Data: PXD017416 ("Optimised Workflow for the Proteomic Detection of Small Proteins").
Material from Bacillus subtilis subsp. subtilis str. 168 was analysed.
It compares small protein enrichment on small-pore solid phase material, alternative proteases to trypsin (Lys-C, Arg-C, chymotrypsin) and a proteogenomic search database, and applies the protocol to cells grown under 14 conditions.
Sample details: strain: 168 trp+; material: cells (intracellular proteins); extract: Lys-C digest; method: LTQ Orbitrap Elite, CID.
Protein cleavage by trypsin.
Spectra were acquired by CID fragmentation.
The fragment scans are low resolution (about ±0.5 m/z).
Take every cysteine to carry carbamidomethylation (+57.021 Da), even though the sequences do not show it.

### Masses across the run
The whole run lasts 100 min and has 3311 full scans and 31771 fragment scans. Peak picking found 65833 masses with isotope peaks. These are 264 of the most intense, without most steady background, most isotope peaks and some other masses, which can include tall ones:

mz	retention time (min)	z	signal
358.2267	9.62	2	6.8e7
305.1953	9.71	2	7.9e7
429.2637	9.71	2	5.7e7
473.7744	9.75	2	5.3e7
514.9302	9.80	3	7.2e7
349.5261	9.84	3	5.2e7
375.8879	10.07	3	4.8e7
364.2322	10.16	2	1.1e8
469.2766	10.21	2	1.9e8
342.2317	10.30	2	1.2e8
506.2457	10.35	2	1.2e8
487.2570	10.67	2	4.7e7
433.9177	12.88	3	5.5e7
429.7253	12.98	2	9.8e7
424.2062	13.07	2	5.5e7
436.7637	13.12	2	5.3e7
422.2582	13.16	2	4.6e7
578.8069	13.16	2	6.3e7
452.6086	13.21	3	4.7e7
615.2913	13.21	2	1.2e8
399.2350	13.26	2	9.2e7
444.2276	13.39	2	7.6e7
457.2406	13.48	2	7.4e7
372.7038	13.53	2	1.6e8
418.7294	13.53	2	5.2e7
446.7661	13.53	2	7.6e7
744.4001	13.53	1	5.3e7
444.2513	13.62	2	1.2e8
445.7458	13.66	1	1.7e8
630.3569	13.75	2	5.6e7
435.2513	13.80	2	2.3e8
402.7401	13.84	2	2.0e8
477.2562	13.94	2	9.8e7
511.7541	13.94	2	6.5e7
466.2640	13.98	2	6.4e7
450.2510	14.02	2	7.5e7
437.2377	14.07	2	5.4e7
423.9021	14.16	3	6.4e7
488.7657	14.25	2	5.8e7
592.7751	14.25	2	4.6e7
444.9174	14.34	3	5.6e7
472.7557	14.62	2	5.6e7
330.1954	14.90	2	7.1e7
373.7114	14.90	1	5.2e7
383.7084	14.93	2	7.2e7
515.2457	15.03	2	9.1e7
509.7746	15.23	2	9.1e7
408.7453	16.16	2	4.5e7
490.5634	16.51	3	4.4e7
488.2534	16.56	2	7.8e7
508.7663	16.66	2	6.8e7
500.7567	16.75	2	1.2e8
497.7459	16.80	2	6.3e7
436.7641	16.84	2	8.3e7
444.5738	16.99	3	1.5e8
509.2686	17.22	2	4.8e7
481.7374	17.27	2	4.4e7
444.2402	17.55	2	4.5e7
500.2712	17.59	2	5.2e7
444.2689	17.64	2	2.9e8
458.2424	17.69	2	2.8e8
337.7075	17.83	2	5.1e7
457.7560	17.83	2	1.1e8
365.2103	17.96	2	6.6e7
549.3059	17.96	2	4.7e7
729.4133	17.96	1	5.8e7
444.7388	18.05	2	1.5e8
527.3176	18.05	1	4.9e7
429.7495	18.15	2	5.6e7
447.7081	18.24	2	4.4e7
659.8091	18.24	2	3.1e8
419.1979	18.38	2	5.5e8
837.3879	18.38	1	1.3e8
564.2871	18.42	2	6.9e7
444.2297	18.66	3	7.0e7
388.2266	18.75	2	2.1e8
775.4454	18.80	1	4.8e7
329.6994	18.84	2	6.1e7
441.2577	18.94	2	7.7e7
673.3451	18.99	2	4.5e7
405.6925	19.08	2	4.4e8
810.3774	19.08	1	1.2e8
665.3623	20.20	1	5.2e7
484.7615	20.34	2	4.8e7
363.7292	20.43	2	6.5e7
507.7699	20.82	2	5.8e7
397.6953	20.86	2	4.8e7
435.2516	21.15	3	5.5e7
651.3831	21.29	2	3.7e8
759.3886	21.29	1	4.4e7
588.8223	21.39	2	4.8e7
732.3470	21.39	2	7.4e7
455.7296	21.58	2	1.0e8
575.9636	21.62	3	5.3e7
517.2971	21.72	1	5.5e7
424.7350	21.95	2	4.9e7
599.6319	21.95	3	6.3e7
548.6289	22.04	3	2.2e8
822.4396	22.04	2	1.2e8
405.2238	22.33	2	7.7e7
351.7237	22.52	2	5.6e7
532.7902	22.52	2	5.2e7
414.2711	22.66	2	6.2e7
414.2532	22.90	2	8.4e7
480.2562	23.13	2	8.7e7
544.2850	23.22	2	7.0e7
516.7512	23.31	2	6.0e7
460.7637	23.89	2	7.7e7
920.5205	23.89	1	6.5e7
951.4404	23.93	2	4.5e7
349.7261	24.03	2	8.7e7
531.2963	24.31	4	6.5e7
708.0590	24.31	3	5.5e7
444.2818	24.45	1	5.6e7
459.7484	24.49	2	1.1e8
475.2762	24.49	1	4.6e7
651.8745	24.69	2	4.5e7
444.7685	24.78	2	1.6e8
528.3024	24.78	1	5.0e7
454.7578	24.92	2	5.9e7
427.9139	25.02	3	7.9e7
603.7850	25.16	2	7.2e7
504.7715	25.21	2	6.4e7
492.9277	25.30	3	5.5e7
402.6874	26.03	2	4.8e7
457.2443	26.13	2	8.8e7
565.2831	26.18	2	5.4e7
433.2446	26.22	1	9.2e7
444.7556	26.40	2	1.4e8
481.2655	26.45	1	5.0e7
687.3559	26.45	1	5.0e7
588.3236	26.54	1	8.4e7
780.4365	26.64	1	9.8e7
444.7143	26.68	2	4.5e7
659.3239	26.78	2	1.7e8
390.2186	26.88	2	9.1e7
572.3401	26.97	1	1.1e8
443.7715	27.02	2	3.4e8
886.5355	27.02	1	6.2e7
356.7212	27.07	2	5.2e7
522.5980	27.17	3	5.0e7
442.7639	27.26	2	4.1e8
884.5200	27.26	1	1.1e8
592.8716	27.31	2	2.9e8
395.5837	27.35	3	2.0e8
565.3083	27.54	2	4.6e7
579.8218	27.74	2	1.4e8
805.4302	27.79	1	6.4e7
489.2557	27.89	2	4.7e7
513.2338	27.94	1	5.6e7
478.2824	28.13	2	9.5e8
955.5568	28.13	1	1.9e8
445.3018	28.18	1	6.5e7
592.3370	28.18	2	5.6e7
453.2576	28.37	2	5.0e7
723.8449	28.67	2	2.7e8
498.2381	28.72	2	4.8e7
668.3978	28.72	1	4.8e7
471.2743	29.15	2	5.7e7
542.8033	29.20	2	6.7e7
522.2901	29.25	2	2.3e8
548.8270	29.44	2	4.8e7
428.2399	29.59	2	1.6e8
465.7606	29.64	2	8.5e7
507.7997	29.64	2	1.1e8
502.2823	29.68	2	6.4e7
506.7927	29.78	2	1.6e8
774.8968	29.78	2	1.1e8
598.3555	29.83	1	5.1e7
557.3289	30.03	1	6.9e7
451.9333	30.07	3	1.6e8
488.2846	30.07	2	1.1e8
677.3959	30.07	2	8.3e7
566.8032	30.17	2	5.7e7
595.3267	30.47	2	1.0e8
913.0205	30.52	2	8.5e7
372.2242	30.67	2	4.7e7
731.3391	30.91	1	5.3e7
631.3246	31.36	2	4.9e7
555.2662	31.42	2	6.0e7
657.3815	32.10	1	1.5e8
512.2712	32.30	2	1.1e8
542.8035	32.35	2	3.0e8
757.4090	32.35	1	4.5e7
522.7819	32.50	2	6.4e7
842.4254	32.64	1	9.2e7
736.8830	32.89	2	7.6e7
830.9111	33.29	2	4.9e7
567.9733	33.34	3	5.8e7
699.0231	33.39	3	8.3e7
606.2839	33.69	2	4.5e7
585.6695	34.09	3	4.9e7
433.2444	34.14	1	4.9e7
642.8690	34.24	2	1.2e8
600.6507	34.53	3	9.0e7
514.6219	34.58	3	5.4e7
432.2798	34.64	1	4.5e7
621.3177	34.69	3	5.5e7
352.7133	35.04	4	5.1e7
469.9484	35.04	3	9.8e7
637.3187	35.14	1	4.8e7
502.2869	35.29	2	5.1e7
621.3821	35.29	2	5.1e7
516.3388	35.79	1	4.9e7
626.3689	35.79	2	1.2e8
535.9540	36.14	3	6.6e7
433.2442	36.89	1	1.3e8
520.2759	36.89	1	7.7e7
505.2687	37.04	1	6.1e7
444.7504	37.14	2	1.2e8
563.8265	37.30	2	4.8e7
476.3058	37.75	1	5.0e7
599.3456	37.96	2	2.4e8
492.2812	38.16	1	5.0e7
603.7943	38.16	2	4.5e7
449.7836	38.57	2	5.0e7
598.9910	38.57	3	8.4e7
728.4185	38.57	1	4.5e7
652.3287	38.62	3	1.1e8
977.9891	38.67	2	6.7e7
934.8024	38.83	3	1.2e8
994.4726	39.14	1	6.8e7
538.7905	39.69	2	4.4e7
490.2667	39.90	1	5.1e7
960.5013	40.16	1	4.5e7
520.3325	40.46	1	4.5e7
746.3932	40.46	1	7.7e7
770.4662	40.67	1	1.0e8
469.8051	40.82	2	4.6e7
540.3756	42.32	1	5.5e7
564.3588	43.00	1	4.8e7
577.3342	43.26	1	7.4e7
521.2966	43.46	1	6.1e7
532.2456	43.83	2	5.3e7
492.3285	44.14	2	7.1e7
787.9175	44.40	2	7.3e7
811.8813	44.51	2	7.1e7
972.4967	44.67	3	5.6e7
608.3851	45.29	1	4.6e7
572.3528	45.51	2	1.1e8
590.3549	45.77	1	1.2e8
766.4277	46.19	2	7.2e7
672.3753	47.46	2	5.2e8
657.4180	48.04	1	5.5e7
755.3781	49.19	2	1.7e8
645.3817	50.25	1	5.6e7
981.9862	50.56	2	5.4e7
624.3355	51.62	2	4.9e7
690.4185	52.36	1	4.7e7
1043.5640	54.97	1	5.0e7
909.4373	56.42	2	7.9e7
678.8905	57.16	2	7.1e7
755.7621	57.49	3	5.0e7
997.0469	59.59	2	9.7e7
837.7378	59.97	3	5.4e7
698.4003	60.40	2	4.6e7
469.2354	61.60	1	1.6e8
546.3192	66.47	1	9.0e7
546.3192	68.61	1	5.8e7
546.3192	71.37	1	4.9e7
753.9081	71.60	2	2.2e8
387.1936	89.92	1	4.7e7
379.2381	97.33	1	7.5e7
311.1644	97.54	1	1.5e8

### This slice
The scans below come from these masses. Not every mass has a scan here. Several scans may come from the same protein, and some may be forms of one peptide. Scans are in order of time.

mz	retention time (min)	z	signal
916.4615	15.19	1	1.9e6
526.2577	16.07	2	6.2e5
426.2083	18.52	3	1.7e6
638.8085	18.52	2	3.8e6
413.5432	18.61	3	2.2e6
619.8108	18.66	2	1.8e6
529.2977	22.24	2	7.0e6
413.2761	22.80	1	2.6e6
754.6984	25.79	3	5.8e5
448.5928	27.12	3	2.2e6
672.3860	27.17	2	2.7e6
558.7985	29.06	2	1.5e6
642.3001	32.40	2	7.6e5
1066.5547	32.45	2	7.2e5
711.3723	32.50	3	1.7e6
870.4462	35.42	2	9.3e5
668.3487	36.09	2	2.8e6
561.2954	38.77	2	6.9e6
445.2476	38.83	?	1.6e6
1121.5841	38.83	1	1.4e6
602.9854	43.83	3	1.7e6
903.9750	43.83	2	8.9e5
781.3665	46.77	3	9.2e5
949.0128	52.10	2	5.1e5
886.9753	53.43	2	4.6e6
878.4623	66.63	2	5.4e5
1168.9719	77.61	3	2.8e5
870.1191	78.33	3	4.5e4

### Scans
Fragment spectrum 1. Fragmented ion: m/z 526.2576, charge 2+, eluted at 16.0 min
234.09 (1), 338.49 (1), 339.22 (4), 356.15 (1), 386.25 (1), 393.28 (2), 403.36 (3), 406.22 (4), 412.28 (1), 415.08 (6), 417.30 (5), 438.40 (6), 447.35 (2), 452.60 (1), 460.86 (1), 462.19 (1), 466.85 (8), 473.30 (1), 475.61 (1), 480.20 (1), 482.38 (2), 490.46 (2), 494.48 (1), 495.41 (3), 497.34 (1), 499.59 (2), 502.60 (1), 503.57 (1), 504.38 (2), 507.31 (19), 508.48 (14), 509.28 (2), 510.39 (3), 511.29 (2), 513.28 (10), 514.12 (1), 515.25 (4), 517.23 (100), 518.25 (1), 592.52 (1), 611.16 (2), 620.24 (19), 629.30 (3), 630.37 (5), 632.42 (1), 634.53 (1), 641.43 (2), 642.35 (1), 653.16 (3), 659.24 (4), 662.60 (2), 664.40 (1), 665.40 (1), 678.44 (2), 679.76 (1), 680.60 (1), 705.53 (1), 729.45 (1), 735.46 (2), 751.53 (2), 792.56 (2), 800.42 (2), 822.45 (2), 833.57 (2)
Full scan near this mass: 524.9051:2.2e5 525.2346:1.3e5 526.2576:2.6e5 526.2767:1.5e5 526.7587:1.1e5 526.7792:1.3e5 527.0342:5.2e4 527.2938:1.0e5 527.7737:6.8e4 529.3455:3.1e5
Fragment annotation: 406.22 (y4) | 507.31 (y5) | 620.24 (y6) | 751.53 (y7) | 822.45 (y8) | 415.08 (b4-NH3) | 629.30 (b6-NH3) | 517.23 (parent-H2O++)
Proposed peptides:
#1 QTAMLTGDSK (prob. 0.98)
Protein: Cadmium, zinc and cobalt-transporting ATPase (cadA, O32219)

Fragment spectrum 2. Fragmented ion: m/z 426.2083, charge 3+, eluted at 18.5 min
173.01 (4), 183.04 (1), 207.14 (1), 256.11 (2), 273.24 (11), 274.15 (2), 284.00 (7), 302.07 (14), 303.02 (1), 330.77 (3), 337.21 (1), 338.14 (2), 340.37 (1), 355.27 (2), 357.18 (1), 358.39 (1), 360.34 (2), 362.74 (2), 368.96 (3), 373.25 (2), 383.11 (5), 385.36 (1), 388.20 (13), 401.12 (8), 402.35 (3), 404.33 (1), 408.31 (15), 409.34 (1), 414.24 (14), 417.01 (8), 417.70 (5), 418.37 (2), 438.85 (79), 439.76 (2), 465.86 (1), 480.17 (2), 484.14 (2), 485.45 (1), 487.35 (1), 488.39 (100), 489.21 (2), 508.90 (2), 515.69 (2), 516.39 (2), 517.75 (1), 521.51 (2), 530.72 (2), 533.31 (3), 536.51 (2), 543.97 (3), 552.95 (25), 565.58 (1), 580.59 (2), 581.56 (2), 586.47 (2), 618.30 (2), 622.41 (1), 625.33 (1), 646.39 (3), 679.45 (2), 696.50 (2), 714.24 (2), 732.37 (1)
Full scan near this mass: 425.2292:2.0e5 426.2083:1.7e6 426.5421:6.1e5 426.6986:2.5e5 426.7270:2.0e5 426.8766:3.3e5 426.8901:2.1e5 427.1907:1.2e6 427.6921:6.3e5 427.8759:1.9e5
Fragment annotation: 273.24 (y4++) | 330.77 (y5++) | 438.85 (y7++) | 488.39 (y8++) | 552.95 (y9++) | 581.56 (y10++) | 173.01 (b2) | 302.07 (b3) | 401.12 (b4) | 417.01 (b8++) | 284.00 (b3-H2O) | 383.11 (b4-H2O) | 484.14 (b5-H2O) | 714.24 (b7-H2O) | 408.31 (b8-H2O++) | 388.20 (y6++ or y10+++)
Proposed peptides:
#1 DGEVTDDTRIR (prob. 0.99)
Protein: Phosphoglycerate kinase (pgk, P40924)

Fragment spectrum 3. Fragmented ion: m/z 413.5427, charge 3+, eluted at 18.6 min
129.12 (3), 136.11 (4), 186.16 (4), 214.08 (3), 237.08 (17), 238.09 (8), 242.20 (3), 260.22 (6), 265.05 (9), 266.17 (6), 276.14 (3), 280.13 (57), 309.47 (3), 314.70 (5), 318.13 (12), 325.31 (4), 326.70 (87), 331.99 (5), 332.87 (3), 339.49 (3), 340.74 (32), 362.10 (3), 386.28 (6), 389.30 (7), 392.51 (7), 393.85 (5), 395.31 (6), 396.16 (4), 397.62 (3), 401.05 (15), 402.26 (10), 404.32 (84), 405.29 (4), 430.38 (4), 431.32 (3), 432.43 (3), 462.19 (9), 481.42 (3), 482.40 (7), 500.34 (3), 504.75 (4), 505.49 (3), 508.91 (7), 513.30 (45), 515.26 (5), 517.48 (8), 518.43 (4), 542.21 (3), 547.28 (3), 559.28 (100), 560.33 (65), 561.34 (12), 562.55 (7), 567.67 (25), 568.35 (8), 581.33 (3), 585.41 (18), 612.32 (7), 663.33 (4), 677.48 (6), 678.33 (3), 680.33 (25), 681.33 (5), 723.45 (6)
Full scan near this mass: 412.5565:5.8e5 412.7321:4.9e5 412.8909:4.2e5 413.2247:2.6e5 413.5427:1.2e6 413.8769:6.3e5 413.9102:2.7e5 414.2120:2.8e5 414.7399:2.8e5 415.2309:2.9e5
Fragment annotation: 276.14 (y2) | 462.19 (y4) | 559.28 (y5) | 280.13 (y5++) | 513.30 (y8++) | 214.08 (b2) | 517.48 (b4) | 680.33 (b5) | 340.74 (b5++) | 136.11 (imm Y) | 518.43 (b4 isotope) | 681.33 (b5 isotope)
Proposed peptides:
#1 NVRFYPGEEK (prob. 0.99)
Protein: Phosphoglycerate kinase (pgk, P40924)

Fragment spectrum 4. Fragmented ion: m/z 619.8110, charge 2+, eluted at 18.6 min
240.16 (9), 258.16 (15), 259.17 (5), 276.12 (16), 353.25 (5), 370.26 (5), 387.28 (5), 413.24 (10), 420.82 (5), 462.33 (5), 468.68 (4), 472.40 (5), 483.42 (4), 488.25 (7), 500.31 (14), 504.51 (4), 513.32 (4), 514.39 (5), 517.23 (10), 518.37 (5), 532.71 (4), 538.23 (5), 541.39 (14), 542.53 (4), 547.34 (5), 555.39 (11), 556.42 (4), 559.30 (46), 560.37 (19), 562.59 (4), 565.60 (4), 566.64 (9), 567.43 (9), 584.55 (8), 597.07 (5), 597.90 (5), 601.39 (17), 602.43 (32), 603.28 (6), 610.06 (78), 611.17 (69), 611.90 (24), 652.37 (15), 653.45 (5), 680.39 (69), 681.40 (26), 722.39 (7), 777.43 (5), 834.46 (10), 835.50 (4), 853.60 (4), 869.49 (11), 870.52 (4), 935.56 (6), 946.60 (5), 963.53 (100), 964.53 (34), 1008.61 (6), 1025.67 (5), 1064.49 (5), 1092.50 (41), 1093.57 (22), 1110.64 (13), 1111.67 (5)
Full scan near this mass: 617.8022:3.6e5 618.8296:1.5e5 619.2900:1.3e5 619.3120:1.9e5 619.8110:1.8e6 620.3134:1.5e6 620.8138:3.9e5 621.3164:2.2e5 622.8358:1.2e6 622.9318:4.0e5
The same neutral mass as scan 3, at another charge and at about the same time. Recurring here: that scan's b4, b5, y2, y4, y5 and y8++.
Fragment annotation: 276.12 (y2) | 462.33 (y4) | 559.30 (y5) | 722.39 (y6) | 869.49 (y7) | 1025.67 (y8) | 513.32 (y8++) | 370.26 (b3) | 517.23 (b4) | 680.39 (b5) | 777.43 (b6) | 834.46 (b7) | 963.53 (b8) | 1092.50 (b9) | 258.16 (y2-H2O) | 387.28 (y3-H2O) | 353.25 (b3-NH3) | 500.31 (b4-NH3) | 652.37 (a5) | 935.56 (a8) | 518.37 (b4 isotope) | 560.37 (y5 isotope) | 681.40 (b5 isotope) | 835.50 (b7 isotope) | 870.52 (y7 isotope) | 964.53 (b8 isotope) | 1093.57 (b9 isotope)
Proposed peptides:
#1 NVRFYPGEEK (prob. 0.99)
Protein: Phosphoglycerate kinase (pgk, P40924)

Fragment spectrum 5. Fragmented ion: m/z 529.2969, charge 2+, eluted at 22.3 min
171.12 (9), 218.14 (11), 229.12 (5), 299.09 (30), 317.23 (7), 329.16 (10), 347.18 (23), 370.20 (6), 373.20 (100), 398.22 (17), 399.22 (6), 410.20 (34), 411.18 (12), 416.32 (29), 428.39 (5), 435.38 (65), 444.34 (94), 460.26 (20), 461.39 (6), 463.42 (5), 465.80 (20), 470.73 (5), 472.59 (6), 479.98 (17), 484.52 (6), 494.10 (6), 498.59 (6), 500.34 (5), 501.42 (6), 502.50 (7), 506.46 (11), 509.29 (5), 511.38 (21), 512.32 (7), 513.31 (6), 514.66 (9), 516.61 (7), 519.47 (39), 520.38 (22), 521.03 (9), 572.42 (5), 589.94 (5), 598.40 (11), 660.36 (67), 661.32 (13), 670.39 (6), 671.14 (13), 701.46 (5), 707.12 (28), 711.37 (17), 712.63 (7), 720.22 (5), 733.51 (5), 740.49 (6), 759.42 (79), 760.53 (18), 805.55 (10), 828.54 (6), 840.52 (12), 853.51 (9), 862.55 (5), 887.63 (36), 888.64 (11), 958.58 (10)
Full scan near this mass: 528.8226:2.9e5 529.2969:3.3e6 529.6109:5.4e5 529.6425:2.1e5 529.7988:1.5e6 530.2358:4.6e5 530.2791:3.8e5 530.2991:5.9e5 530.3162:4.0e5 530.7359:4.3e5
Fragment annotation: 218.14 (y2) | 347.18 (y3) | 460.26 (y4) | 660.36 (y6) | 759.42 (y7) | 887.63 (y8) | 444.34 (y8++) | 958.58 (y9) | 479.98 (y9++) | 171.12 (b2) | 299.09 (b3) | 398.22 (b4) | 598.40 (b6) | 711.37 (b7) | 840.52 (b8) | 329.16 (y3-H2O) | 435.38 (y8-H2O++) | 509.29 (b5-H2O) | 370.20 (a4) | 399.22 (b4 isotope) | 461.39 (y4 isotope) | 661.32 (y6 isotope) | 760.53 (y7 isotope) | 888.64 (y8 isotope)
Proposed peptides:
#1 VAQVEALEAK (prob. 0.99)
Protein: Cadmium, zinc and cobalt-transporting ATPase (cadA, O32219)

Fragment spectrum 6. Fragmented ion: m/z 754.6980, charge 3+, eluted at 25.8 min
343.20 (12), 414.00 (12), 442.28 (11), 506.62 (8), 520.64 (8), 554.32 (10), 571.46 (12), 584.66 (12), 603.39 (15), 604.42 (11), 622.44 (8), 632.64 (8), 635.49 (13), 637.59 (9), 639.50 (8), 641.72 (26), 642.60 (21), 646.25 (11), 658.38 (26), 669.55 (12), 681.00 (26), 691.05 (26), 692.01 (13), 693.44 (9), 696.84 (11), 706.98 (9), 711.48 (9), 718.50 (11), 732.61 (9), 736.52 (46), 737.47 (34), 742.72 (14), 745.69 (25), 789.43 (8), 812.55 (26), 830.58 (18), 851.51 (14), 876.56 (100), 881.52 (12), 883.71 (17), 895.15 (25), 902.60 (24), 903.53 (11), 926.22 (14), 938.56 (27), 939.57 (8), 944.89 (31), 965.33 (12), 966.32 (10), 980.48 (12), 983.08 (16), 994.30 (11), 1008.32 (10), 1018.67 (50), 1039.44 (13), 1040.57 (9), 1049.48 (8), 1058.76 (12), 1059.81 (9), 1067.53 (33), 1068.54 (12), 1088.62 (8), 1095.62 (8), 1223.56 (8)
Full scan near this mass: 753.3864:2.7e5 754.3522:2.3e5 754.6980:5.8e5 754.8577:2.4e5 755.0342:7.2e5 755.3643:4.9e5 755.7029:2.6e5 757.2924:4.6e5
Fragment annotation: 603.39 (y5) | 718.50 (y6) | 881.52 (y7) | 980.48 (y8) | 1095.62 (y9) | 1223.56 (y10) | 681.00 (y11++) | 1008.32 (y18++) | 789.43 (b8) | 902.60 (b9) | 1039.44 (b10) | 520.64 (b10++) | 584.66 (b11++) | 641.72 (b12++) | 830.58 (b15++) | 895.15 (b16++) | 944.89 (b17++) | 994.30 (b18++) | 1058.76 (b19++) | 632.64 (b12-H2O++) | 903.53 (b9 isotope) | 1040.57 (b10 isotope)
Proposed peptides:
#1 CSAGSRAVIHQDVYDEVVEK (prob. 0.99)
Protein: 1-pyrroline-5-carboxylate dehydrogenase (rocA, P39634)

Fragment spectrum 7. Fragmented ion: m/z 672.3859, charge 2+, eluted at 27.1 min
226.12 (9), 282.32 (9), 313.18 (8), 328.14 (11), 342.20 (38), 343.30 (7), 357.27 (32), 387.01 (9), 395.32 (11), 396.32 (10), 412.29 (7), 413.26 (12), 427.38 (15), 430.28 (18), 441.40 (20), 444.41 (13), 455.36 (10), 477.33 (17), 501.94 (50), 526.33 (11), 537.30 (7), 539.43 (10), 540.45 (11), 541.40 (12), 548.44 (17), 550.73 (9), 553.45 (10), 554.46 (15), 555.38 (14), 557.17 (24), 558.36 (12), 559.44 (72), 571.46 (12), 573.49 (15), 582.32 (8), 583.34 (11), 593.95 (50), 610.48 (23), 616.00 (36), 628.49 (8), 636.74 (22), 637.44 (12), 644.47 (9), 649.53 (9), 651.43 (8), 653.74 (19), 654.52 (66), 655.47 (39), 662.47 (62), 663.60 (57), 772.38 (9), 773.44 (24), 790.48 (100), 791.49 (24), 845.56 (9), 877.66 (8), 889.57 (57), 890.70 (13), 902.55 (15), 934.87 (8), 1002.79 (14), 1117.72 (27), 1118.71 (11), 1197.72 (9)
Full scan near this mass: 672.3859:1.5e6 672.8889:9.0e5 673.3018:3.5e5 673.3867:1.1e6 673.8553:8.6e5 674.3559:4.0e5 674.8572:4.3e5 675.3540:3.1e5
Fragment annotation: 477.33 (y4) | 548.44 (y5) | 662.47 (y6) | 790.48 (y7) | 889.57 (y8) | 1002.79 (y9) | 501.94 (y9++) | 1117.72 (y10) | 559.44 (y10++) | 616.00 (y11++) | 342.20 (b3) | 455.36 (b4) | 554.46 (b5) | 1197.72 (b11) | 773.44 (y7-NH3) | 537.30 (b5-NH3) | 427.38 (a4) | 791.49 (y7 isotope) | 890.70 (y8 isotope) | 1118.71 (y10 isotope)
Proposed peptides:
#1 ILDLVQNASSRK (prob. 0.99)
Protein: Cadmium, zinc and cobalt-transporting ATPase (cadA, O32219)

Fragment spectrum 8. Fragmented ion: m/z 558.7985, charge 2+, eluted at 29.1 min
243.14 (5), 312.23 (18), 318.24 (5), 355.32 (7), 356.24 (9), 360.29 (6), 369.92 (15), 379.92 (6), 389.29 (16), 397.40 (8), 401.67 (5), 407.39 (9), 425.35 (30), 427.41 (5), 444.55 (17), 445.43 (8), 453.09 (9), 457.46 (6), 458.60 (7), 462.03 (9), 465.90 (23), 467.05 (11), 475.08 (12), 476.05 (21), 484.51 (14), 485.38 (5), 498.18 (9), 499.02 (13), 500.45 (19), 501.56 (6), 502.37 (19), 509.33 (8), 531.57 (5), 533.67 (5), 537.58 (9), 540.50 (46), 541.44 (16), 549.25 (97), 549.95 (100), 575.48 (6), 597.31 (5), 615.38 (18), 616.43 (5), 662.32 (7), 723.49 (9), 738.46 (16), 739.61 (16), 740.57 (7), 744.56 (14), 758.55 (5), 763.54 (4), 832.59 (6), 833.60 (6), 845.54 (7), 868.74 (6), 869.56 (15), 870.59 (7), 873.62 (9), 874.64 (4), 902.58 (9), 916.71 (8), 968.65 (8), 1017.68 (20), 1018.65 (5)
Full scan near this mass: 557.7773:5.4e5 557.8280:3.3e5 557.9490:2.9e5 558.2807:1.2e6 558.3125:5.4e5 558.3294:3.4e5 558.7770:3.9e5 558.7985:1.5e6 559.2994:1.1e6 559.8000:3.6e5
Fragment annotation: 318.24 (y3) | 389.29 (y4) | 502.37 (y5) | 744.56 (y7) | 845.54 (y8) | 902.58 (y9) | 1017.68 (y10) | 509.33 (y10++) | 355.32 (b4-H2O) | 356.24 (b4-NH3) | 597.31 (b6-H2O) | 615.38 (b6 or y6) | 549.95 (parent-H2O++) | 1018.65 (y10 isotope)
Proposed peptides:
#1 VN(+0.98)GTEILAGNK (prob. 0.99)
Protein: Cadmium, zinc and cobalt-transporting ATPase (cadA, O32219)

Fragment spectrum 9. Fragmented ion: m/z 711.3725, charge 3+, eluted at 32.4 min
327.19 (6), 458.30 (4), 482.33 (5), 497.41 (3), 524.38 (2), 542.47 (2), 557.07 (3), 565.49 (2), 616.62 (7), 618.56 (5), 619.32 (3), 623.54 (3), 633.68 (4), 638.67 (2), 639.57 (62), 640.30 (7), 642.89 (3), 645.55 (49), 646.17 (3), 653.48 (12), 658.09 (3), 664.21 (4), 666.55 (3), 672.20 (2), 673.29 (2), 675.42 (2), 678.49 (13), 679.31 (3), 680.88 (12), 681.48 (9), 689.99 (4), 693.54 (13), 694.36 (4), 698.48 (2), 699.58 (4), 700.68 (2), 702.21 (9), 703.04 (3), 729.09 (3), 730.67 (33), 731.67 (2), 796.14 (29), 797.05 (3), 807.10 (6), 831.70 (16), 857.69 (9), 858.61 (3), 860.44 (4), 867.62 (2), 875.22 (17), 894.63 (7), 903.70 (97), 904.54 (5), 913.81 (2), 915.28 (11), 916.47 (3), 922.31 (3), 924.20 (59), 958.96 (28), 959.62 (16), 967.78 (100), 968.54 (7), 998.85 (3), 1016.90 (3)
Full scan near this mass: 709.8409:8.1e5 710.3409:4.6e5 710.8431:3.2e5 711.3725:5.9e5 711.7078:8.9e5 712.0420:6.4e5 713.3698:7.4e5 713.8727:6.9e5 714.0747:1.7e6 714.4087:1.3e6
Fragment annotation: 623.54 (y12++) | 730.67 (y14++) | 796.14 (y15++) | 831.70 (y16++) | 875.22 (y17++) | 903.70 (y18++) | 967.78 (y19++) | 645.55 (y19+++) | 678.49 (y20+++) | 327.19 (b3) | 673.29 (b7) | 915.28 (b19++) | 680.88 (y13++ or b14++) | 958.96 (y19-NH3++ or y19-H2O++)
Proposed peptides:
#1 VVQGSAMVDTSALTGESVPRK (prob. 0.90)
Protein: Cadmium, zinc and cobalt-transporting ATPase (cadA, O32219)

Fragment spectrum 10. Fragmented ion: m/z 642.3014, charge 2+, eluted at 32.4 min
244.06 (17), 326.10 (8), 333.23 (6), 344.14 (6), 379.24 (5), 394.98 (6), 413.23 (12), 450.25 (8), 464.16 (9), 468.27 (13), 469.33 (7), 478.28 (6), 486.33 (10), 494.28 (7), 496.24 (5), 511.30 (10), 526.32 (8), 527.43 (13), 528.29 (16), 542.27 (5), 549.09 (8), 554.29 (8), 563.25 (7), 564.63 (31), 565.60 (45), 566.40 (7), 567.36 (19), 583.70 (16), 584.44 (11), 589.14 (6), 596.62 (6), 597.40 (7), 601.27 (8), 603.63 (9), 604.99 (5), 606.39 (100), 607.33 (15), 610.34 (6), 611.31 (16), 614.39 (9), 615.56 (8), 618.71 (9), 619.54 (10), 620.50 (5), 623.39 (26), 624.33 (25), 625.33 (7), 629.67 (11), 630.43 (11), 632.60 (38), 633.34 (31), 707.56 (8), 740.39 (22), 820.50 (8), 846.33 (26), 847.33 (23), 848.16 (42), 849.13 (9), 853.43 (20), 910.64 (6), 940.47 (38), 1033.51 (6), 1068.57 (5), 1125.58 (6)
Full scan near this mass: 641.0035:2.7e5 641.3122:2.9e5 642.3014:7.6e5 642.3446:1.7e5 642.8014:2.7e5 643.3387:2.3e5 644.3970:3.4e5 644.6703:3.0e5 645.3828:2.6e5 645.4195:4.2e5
Fragment annotation: 333.23 (y3) | 464.16 (y4) | 611.31 (y5) | 740.39 (y6) | 853.43 (y7) | 940.47 (y8) | 1068.57 (y10) | 1125.58 (y11) | 563.25 (y11++) | 344.14 (b5) | 820.50 (b9) | 326.10 (b5-H2O) | 413.23 (b6-H2O) | 526.32 (b7-H2O) | 633.34 (parent-H2O++)
Proposed peptides:
#1 TGGGASLEFMEGK (prob. 0.99)
Protein: Phosphoglycerate kinase (pgk, P40924)

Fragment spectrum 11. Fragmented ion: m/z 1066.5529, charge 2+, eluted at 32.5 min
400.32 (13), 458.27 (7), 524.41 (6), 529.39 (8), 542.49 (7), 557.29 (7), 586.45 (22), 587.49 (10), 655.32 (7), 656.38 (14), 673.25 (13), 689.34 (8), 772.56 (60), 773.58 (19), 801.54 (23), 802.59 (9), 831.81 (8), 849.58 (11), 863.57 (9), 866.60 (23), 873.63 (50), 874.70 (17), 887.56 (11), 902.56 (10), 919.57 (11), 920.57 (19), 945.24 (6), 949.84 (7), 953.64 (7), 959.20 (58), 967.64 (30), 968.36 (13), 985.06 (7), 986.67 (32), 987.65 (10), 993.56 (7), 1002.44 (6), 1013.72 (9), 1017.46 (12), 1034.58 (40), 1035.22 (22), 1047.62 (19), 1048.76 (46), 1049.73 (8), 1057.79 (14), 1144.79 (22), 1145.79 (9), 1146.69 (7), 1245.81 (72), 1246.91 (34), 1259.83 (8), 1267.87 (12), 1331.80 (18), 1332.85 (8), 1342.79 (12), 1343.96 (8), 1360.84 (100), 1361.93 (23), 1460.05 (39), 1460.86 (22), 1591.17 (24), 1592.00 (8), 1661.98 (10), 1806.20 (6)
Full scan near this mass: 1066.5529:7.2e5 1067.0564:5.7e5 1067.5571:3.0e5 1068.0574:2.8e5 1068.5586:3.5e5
Fragment annotation: 400.32 (y3) | 586.45 (y5) | 873.63 (y8) | 986.67 (y9) | 1057.79 (y10) | 529.39 (y10++) | 1144.79 (y11) | 1245.81 (y12) | 1360.84 (y13) | 1460.05 (y14) | 1661.98 (y16) | 831.81 (y16++) | 1806.20 (y18) | 967.64 (y19++) | 1017.46 (y20++) | 542.49 (b6) | 887.56 (b9) | 1146.69 (b12) | 1259.83 (b13) | 993.56 (b20++) | 524.41 (b6-H2O) | 655.32 (b7-H2O) | 656.38 (b7-NH3) | 1047.62 (a11) | 772.56 (y7 or b8) | 1342.79 (b14-H2O or y13-H2O) | 587.49 (y5 isotope) | 874.70 (y8 isotope) | 987.65 (y9 isotope) | 1145.79 (y11 isotope) | 1246.91 (y12 isotope) | 1361.93 (y13 isotope) | 1460.86 (y14 isotope)
Proposed peptides:
#1 VVQGSAMVDTSALTGESVPRK (prob. 0.99)
Protein: Cadmium, zinc and cobalt-transporting ATPase (cadA, O32219)

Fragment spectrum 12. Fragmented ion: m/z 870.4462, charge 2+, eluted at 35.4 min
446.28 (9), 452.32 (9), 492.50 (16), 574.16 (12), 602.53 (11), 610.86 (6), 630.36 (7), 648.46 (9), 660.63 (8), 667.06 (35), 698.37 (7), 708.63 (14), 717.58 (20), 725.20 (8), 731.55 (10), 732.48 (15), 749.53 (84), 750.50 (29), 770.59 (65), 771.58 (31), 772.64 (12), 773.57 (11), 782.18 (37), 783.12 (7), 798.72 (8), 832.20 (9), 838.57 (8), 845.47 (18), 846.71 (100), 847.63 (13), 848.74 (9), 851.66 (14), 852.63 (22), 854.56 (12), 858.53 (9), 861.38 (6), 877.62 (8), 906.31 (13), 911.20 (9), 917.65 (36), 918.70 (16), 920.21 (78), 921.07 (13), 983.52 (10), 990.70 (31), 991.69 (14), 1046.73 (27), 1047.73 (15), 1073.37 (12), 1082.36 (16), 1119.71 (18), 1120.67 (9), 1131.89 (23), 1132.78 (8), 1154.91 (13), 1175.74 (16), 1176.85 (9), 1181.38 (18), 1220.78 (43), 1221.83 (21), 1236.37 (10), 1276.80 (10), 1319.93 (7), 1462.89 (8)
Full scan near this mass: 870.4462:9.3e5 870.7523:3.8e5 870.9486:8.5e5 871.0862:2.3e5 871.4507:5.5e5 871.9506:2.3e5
Fragment annotation: 452.32 (y4) | 749.53 (y7) | 877.62 (y8) | 990.70 (y9) | 1119.71 (y10) | 1220.78 (y11) | 610.86 (y11++) | 1319.93 (y12) | 660.63 (y12++) | 725.20 (y13++) | 798.72 (y14++) | 845.47 (b8-H2O) | 732.48 (b7-H2O or y7-NH3) | 861.38 (parent-H2O++) | 1120.67 (y10 isotope) | 1221.83 (y11 isotope)
Proposed peptides:
#1 GSFEVTEIKPAEGFTK (prob. 0.99)
Protein: Cadmium, zinc and cobalt-transporting ATPase (cadA, O32219)

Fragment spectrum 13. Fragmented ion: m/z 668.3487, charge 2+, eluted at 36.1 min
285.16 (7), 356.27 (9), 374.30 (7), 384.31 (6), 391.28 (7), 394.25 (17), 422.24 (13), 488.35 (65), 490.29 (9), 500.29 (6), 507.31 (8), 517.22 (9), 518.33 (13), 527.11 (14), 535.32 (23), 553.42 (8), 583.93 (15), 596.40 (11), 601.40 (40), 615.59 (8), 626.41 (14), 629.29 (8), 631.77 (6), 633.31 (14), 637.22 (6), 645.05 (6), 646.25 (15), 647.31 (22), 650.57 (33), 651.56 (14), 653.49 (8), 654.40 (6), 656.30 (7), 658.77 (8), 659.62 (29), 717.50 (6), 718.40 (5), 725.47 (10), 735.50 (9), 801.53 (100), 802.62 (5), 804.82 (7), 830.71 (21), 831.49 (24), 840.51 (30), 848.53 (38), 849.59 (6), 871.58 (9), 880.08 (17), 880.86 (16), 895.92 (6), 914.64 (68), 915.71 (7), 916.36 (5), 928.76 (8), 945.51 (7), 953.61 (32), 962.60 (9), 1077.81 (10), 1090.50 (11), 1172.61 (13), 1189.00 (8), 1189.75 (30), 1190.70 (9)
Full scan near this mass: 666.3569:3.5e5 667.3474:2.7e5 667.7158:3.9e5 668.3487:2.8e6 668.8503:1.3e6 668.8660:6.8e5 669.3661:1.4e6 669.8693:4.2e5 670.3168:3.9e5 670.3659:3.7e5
Fragment annotation: 374.30 (y3) | 488.35 (y4) | 601.40 (y5) | 801.53 (y7) | 914.64 (y8) | 1077.81 (y9) | 596.40 (y10++) | 422.24 (b4) | 535.32 (b5) | 735.50 (b7) | 848.53 (b8) | 962.60 (b9) | 1090.50 (b10) | 1189.75 (b11) | 356.27 (y3-H2O) | 517.22 (b5-H2O) | 518.33 (b5-NH3) | 647.31 (b6-NH3) | 717.50 (b7-H2O) | 831.49 (b8-NH3) | 945.51 (b9-NH3) | 1172.61 (b11-NH3) | 394.25 (a4) | 507.31 (a5) | 659.62 (parent-H2O++) | 802.62 (y7 isotope) | 849.59 (b8 isotope) | 915.71 (y8 isotope) | 1190.70 (b11 isotope)
Proposed peptides:
#1 GSNYLEALNQVK (prob. 0.99)
Protein: Cadmium, zinc and cobalt-transporting ATPase (cadA, O32219)

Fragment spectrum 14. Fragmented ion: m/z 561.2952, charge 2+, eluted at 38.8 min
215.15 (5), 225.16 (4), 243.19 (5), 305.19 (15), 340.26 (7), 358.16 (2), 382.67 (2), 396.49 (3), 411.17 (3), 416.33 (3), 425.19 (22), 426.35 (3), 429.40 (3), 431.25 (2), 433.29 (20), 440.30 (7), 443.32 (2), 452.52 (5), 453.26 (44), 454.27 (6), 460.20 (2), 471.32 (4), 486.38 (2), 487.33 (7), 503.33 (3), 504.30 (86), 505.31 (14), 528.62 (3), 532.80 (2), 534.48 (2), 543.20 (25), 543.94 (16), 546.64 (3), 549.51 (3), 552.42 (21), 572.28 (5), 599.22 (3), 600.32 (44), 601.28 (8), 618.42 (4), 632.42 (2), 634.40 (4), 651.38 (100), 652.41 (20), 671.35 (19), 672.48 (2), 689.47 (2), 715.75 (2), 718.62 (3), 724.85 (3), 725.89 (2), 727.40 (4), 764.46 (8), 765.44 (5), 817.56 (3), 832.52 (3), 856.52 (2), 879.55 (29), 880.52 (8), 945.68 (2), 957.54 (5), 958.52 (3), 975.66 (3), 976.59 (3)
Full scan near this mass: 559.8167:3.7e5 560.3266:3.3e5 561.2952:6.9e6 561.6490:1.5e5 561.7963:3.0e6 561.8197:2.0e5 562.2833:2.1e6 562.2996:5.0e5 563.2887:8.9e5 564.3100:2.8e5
Fragment annotation: 305.19 (y3) | 433.29 (y4) | 504.30 (y5) | 651.38 (y6) | 764.46 (y7) | 879.55 (y8) | 440.30 (y8++) | 243.19 (b2) | 358.16 (b3) | 471.32 (b4) | 618.42 (b5) | 689.47 (b6) | 817.56 (b7) | 416.33 (y4-NH3) | 486.38 (y5-H2O) | 487.33 (y5-NH3) | 634.40 (y6-NH3) | 225.16 (b2-H2O) | 340.26 (b3-H2O) | 453.26 (b4-H2O) | 600.32 (b5-H2O) | 671.35 (b6-H2O) | 856.52 (b8-H2O) | 957.54 (b9-H2O) | 215.15 (a2) | 443.32 (a4) | 552.42 (parent-H2O++) | 505.31 (y5 isotope) | 601.28 (b5-H2O isotope) | 652.41 (y6 isotope) | 672.48 (b6-H2O isotope) | 765.44 (y7 isotope) | 880.52 (y8 isotope)
Proposed peptides:
#1 EIDLFAQGTK (prob. 0.99)
Protein: Phosphoglycerate kinase (pgk, P40924)

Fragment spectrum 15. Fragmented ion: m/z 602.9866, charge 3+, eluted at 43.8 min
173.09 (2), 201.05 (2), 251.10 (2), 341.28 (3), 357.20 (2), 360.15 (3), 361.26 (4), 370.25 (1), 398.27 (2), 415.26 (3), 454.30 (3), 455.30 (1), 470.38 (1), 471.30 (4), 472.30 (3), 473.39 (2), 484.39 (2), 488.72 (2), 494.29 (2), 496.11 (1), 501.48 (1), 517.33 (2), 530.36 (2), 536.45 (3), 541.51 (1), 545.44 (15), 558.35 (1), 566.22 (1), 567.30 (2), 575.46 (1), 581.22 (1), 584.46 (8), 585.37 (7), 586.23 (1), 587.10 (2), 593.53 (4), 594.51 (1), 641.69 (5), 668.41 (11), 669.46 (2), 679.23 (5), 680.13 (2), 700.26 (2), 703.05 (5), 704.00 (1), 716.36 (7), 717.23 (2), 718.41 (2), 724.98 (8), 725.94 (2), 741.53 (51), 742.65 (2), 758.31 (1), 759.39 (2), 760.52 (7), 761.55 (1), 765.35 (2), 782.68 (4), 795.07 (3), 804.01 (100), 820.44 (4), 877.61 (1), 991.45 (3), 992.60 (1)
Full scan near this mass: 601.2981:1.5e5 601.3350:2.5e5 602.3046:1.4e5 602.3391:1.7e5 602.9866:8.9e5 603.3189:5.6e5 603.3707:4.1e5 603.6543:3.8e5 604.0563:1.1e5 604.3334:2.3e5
Fragment annotation: 820.44 (y7) | 488.72 (y8++) | 545.44 (y9++) | 668.41 (y11++) | 724.98 (y12++) | 760.52 (y13++) | 804.01 (y14++) | 201.05 (b2) | 494.29 (b9++) | 341.28 (b4-H2O) | 454.30 (b5-H2O)
Proposed peptides:
#1 SISALMDIRPDYANLK (prob. 0.99)
Protein: Cadmium, zinc and cobalt-transporting ATPase (cadA, O32219)

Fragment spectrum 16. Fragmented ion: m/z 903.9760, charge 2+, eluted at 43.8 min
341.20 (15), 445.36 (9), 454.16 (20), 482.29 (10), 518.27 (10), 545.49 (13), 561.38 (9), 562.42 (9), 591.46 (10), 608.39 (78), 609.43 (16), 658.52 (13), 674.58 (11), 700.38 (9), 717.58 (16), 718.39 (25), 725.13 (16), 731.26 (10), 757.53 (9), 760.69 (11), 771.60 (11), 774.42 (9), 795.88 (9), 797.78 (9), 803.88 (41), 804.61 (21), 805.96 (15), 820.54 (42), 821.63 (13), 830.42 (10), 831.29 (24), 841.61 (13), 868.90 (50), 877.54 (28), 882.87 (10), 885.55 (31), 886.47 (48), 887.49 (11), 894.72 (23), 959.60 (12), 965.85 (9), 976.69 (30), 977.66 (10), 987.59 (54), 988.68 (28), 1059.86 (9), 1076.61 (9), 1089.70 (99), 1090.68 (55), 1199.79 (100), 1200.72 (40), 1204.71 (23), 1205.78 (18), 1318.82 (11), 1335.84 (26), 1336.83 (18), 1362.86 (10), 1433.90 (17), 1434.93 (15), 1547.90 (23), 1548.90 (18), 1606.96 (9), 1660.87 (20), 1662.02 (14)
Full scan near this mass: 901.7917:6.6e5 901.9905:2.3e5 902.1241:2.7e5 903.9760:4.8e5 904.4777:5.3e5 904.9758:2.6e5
Same neutral mass as scan 15, in a different charge state and at about the same time. Recurring here: scan 15's y7, y9++, y12++, y13++ and y14++.
Fragment annotation: 445.36 (y4) | 608.39 (y5) | 820.54 (y7) | 976.69 (y8) | 1089.70 (y9) | 545.49 (y9++) | 1204.71 (y10) | 1335.84 (y11) | 725.13 (y12++) | 760.69 (y13++) | 1606.96 (y14) | 803.88 (y14++) | 718.39 (b7) | 987.59 (b9) | 1199.79 (b11) | 1362.86 (b12) | 1433.90 (b13) | 717.58 (b13++) | 1547.90 (b14) | 774.42 (b14++) | 1660.87 (b15) | 341.20 (b4-H2O) | 700.38 (b7-H2O) | 591.46 (y5-NH3 or b11-H2O++) | 959.60 (y8-NH3 or a9) | 609.43 (y5 isotope) | 821.63 (y7 isotope) | 977.66 (y8 isotope) | 988.68 (b9 isotope) | 1090.68 (y9 isotope) | 1200.72 (b11 isotope) | 1205.78 (y10 isotope) | 1336.83 (y11 isotope) | 1434.93 (b13 isotope) | 1548.90 (b14 isotope) | 1662.02 (b15 isotope)
Proposed peptides:
#1 SISALMDIRPDYANLK (prob. 0.99)
Protein: Cadmium, zinc and cobalt-transporting ATPase (cadA, O32219)

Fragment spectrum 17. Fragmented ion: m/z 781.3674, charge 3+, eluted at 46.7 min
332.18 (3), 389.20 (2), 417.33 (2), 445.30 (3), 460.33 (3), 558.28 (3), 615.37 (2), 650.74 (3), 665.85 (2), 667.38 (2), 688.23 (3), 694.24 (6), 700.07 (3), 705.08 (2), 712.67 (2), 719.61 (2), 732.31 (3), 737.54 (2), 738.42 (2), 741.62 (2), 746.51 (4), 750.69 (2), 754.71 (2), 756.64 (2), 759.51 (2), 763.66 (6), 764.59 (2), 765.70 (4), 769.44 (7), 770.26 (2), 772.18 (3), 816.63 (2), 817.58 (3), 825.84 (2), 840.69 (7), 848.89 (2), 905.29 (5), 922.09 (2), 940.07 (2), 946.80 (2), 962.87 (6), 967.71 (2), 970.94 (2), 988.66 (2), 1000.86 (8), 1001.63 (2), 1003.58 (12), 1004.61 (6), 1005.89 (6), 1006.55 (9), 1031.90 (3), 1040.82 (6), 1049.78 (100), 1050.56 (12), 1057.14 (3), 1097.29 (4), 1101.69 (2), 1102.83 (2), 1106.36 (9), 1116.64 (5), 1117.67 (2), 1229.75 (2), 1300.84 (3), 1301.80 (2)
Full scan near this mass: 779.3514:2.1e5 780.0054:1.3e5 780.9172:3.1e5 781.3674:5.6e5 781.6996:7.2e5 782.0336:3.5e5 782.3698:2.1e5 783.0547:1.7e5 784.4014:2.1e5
Fragment annotation: 816.63 (y8) | 719.61 (y13++) | 840.69 (y15++) | 1005.89 (y18++) | 1049.78 (y19++) | 1106.36 (y20++) | 332.18 (b3) | 905.29 (b8) | 460.33 (y4-H2O)
Proposed peptides:
#1 MLSSDEIESYEEISGHGIFAK (prob. 0.90)
Protein: Cadmium, zinc and cobalt-transporting ATPase (cadA, O32219)

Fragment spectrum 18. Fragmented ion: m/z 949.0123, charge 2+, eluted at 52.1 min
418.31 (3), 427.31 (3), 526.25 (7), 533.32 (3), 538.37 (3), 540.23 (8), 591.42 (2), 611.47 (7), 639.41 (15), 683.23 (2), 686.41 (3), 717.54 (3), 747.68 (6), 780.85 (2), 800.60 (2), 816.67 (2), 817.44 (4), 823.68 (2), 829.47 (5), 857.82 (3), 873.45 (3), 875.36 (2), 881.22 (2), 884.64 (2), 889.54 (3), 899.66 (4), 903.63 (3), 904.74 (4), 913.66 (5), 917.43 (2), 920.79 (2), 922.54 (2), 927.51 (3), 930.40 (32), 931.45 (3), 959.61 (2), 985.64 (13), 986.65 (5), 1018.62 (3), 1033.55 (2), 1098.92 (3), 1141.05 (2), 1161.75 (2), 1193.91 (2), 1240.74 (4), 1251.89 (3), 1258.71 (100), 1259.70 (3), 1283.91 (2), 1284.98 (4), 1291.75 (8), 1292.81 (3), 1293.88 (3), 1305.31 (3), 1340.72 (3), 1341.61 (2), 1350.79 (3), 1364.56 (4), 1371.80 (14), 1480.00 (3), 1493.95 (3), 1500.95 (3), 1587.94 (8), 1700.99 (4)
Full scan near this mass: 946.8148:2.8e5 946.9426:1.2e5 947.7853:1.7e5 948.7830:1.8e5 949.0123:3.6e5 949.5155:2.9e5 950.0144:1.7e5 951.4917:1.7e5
Fragment annotation: 418.31 (y4) | 533.32 (y5) | 717.54 (y7) | 959.61 (y9) | 1161.75 (y11) | 1258.71 (y12) | 1371.80 (y13) | 686.41 (y13++) | 1500.95 (y14) | 1587.94 (y15) | 1700.99 (y16) | 899.66 (y17++) | 526.25 (b5) | 639.41 (b6) | 829.47 (y8-NH3) | 1240.74 (y12-H2O) | 1033.55 (b10-H2O) | 611.47 (a6) | 1259.70 (y12 isotope)
Proposed peptides:
#1 VPISEIPSDLEAIDIGTK (prob. 0.99)
Protein: Phosphoglycerate kinase (pgk, P40924)

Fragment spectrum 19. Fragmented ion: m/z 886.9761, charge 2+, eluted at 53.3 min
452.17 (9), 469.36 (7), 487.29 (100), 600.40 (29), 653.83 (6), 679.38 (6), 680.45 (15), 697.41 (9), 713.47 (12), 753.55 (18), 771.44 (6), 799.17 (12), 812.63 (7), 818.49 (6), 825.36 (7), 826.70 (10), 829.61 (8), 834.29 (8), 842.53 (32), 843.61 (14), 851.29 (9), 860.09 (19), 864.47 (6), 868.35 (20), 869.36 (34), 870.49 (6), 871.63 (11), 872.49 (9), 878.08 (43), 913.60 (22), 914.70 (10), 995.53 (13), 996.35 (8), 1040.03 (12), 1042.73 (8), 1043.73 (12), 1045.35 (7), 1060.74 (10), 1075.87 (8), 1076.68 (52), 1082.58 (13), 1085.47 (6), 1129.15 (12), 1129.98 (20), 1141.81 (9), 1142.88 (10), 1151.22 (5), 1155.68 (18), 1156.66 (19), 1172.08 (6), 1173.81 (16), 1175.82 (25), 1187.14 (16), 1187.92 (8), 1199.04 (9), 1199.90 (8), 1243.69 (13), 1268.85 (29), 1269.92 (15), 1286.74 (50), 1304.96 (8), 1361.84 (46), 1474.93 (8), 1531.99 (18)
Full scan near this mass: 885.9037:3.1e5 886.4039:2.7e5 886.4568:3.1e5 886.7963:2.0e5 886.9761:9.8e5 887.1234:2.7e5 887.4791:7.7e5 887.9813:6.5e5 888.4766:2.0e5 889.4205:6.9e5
Fragment annotation: 487.29 (y4) | 600.40 (y5) | 713.47 (y6) | 842.53 (y7) | 913.60 (y8) | 1076.68 (y9) | 1175.82 (y10) | 1304.96 (y11) | 1361.84 (y12) | 1474.93 (y13) | 1531.99 (y14) | 697.41 (b7) | 1060.74 (b10) | 1173.81 (b11) | 1286.74 (b12) | 452.17 (b5-NH3) | 679.38 (b7-H2O) | 680.45 (b7-NH3) | 1042.73 (b10-H2O) | 1043.73 (b10-NH3) | 1155.68 (b11-H2O) | 1156.66 (b11-NH3) | 1268.85 (b12-H2O) | 878.08 (parent-H2O++) | 843.61 (y7 isotope) | 914.70 (y8 isotope) | 1269.92 (b12-H2O isotope)
Proposed peptides:
#1 QLGIGEVYAELLPQDK (prob. 0.99)
Protein: Cadmium, zinc and cobalt-transporting ATPase (cadA, O32219)

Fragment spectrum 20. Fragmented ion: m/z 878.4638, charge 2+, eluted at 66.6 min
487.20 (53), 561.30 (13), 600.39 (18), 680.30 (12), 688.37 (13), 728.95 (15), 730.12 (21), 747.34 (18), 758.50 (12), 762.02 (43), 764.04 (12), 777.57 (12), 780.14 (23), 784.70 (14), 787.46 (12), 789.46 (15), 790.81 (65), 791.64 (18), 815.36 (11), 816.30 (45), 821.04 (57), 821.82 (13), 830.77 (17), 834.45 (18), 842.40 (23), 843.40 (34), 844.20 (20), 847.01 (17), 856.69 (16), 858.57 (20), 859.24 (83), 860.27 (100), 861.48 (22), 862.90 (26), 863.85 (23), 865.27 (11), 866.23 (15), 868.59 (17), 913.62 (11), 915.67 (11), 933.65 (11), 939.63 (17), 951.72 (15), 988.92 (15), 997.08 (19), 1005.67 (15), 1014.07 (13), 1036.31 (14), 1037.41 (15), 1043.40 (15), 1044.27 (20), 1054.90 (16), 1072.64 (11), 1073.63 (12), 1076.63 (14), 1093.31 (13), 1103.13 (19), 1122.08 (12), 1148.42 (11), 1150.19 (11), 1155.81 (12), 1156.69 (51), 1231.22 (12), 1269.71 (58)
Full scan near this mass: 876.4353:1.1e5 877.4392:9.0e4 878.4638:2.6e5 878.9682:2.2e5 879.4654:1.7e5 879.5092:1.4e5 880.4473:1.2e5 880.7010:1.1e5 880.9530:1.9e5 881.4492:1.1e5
Compared with scan 19, this peptide measures about 17.02 Da lighter. The peaks in common include that scan's y4, y5, y7, y8 and y9. Moved by the same mass: scan 19's b7 to 680.30, b10 to 1043.40, b11 to 1156.69, b12 to 1269.71.
Fragment annotation: 487.20 (y4) | 600.39 (y5) | 842.40 (y7) | 913.62 (y8) | 1076.63 (y9) | 680.30 (b7) | 843.40 (b8) | 1043.40 (b10) | 1156.69 (b11) | 1269.71 (b12) | 844.20 (b8 isotope)
Proposed peptides:
#1 (-17.03)-QLGIGEVYAELLPQDK (prob. 0.90)
Protein: Cadmium, zinc and cobalt-transporting ATPase (cadA, O32219)

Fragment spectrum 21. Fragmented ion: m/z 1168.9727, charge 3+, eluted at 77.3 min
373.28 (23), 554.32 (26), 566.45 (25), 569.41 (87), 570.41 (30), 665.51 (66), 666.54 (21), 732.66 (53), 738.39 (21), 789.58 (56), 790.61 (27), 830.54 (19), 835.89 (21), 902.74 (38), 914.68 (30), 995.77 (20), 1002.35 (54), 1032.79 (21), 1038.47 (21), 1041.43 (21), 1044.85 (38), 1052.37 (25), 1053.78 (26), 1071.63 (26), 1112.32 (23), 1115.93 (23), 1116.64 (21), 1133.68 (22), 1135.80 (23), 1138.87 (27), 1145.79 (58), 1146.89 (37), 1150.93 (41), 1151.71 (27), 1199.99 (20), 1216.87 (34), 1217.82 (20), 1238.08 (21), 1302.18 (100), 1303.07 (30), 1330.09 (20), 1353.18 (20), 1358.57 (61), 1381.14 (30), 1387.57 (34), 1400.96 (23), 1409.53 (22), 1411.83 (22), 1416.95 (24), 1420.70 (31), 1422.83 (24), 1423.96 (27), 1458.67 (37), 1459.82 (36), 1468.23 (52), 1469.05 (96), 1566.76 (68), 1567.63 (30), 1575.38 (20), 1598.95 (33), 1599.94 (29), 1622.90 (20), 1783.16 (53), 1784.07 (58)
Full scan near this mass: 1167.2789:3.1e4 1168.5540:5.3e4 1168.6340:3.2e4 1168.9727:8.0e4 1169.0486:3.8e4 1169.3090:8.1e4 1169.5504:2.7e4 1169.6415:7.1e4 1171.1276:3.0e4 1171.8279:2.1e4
Fragment annotation: 373.28 (y3) | 569.41 (y5) | 732.66 (y6) | 789.58 (y7) | 902.74 (y8) | 1145.79 (y10) | 1216.87 (y11) | 1330.09 (y12) | 1416.95 (y13) | 1150.93 (y21++) | 1420.70 (y27++) | 566.45 (b6) | 665.51 (b7) | 830.54 (b17++) | 1044.85 (b21++) | 1358.57 (b27++) | 1468.23 (b29++) | 1566.76 (b31++) | 1622.90 (b32++) | 1135.80 (b23-H2O++) | 570.41 (y5 isotope) | 666.54 (b7 isotope) | 790.61 (y7 isotope) | 1146.89 (y10 isotope) | 1217.82 (y11 isotope)
Proposed peptides:
#1 QAGVPIVPGSQGIIENVEEAVSLANEIGYPVIIK selected as M+1 (prob. 0.50)
#2 QAGVPIVPGSQGIIEN(+0.98)VEEAVSLANEIGYPVIIK (prob. 0.15)
#3 QAGVPIVPGSQ(+0.98)GIIENVEEAVSLANEIGYPVIIK (prob. 0.10)
#4 something else (prob. 0.25)
Protein: Biotin carboxylase 1 (accC1, P49787), if the peptide is right

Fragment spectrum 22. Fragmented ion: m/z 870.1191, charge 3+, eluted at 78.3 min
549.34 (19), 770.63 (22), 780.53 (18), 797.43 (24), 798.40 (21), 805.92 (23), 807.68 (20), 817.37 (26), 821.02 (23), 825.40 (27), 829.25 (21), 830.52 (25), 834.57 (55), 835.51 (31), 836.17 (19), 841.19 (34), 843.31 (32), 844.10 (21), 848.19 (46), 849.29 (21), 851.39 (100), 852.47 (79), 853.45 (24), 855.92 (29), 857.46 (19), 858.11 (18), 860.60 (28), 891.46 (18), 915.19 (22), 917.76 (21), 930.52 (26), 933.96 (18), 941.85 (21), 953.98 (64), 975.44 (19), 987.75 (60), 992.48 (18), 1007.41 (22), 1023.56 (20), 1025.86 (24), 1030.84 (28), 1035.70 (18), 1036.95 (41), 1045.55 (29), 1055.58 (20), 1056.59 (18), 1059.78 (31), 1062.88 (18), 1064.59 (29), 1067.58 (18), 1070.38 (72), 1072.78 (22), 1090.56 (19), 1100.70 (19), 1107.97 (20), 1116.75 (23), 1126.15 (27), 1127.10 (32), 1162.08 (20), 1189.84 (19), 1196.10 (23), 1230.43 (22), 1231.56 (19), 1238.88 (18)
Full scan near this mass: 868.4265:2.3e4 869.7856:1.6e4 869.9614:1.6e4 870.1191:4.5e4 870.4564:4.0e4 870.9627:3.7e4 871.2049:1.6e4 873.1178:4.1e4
Fragment annotation: none
Proposed peptides: unidentified

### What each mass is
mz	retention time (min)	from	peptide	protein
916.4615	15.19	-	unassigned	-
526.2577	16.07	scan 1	QTAMLTGDSK	cadA
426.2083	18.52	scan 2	DGEVTDDTRIR	pgk
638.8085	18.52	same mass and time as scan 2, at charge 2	DGEVTDDTRIR	pgk
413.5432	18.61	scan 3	NVRFYPGEEK	pgk
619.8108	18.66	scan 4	NVRFYPGEEK	pgk
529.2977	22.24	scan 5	VAQVEALEAK	cadA
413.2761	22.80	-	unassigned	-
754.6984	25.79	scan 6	CSAGSRAVIHQDVYDEVVEK	rocA
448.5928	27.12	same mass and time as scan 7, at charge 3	ILDLVQNASSRK	cadA
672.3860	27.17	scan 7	ILDLVQNASSRK	cadA
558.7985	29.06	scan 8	VN(+0.98)GTEILAGNK	cadA
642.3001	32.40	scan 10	TGGGASLEFMEGK	pgk
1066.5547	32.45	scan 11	VVQGSAMVDTSALTGESVPRK	cadA
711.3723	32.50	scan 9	VVQGSAMVDTSALTGESVPRK	cadA
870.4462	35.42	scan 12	GSFEVTEIKPAEGFTK	cadA
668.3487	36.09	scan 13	GSNYLEALNQVK	cadA
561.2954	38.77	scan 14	EIDLFAQGTK	pgk
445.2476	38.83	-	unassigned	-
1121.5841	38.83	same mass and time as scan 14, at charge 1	EIDLFAQGTK	pgk
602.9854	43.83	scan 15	SISALMDIRPDYANLK	cadA
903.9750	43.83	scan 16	SISALMDIRPDYANLK	cadA
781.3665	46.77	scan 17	MLSSDEIESYEEISGHGIFAK	cadA
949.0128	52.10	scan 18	VPISEIPSDLEAIDIGTK	pgk
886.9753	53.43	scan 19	QLGIGEVYAELLPQDK	cadA
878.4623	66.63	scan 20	(-17.03)-QLGIGEVYAELLPQDK	cadA
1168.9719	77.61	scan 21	QAGVPIVPGSQGIIENVEEAVSLANEIGYPVIIK selected as M+1 (uncertain)	accC1, if the peptide is right
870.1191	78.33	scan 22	unassigned	-

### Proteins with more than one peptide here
- Scans 1, 5, 7, 8, 9, 11, 12, 13, 15, 16, 17, 19 and 20: 10 peptides of Cadmium, zinc and cobalt-transporting ATPase (cadA, O32219). These scans cover residues 191-206, 239-259, 293-304, 385-396, 409-424, 453-484, 540-549 and 558-583 of its 702 residues.
- Scans 2, 3, 4, 10, 14 and 18: 5 peptides of Phosphoglycerate kinase (pgk, P40924). These scans cover residues 28-38, 116-125, 281-298, 323-332 and 371-383 of its 394 residues.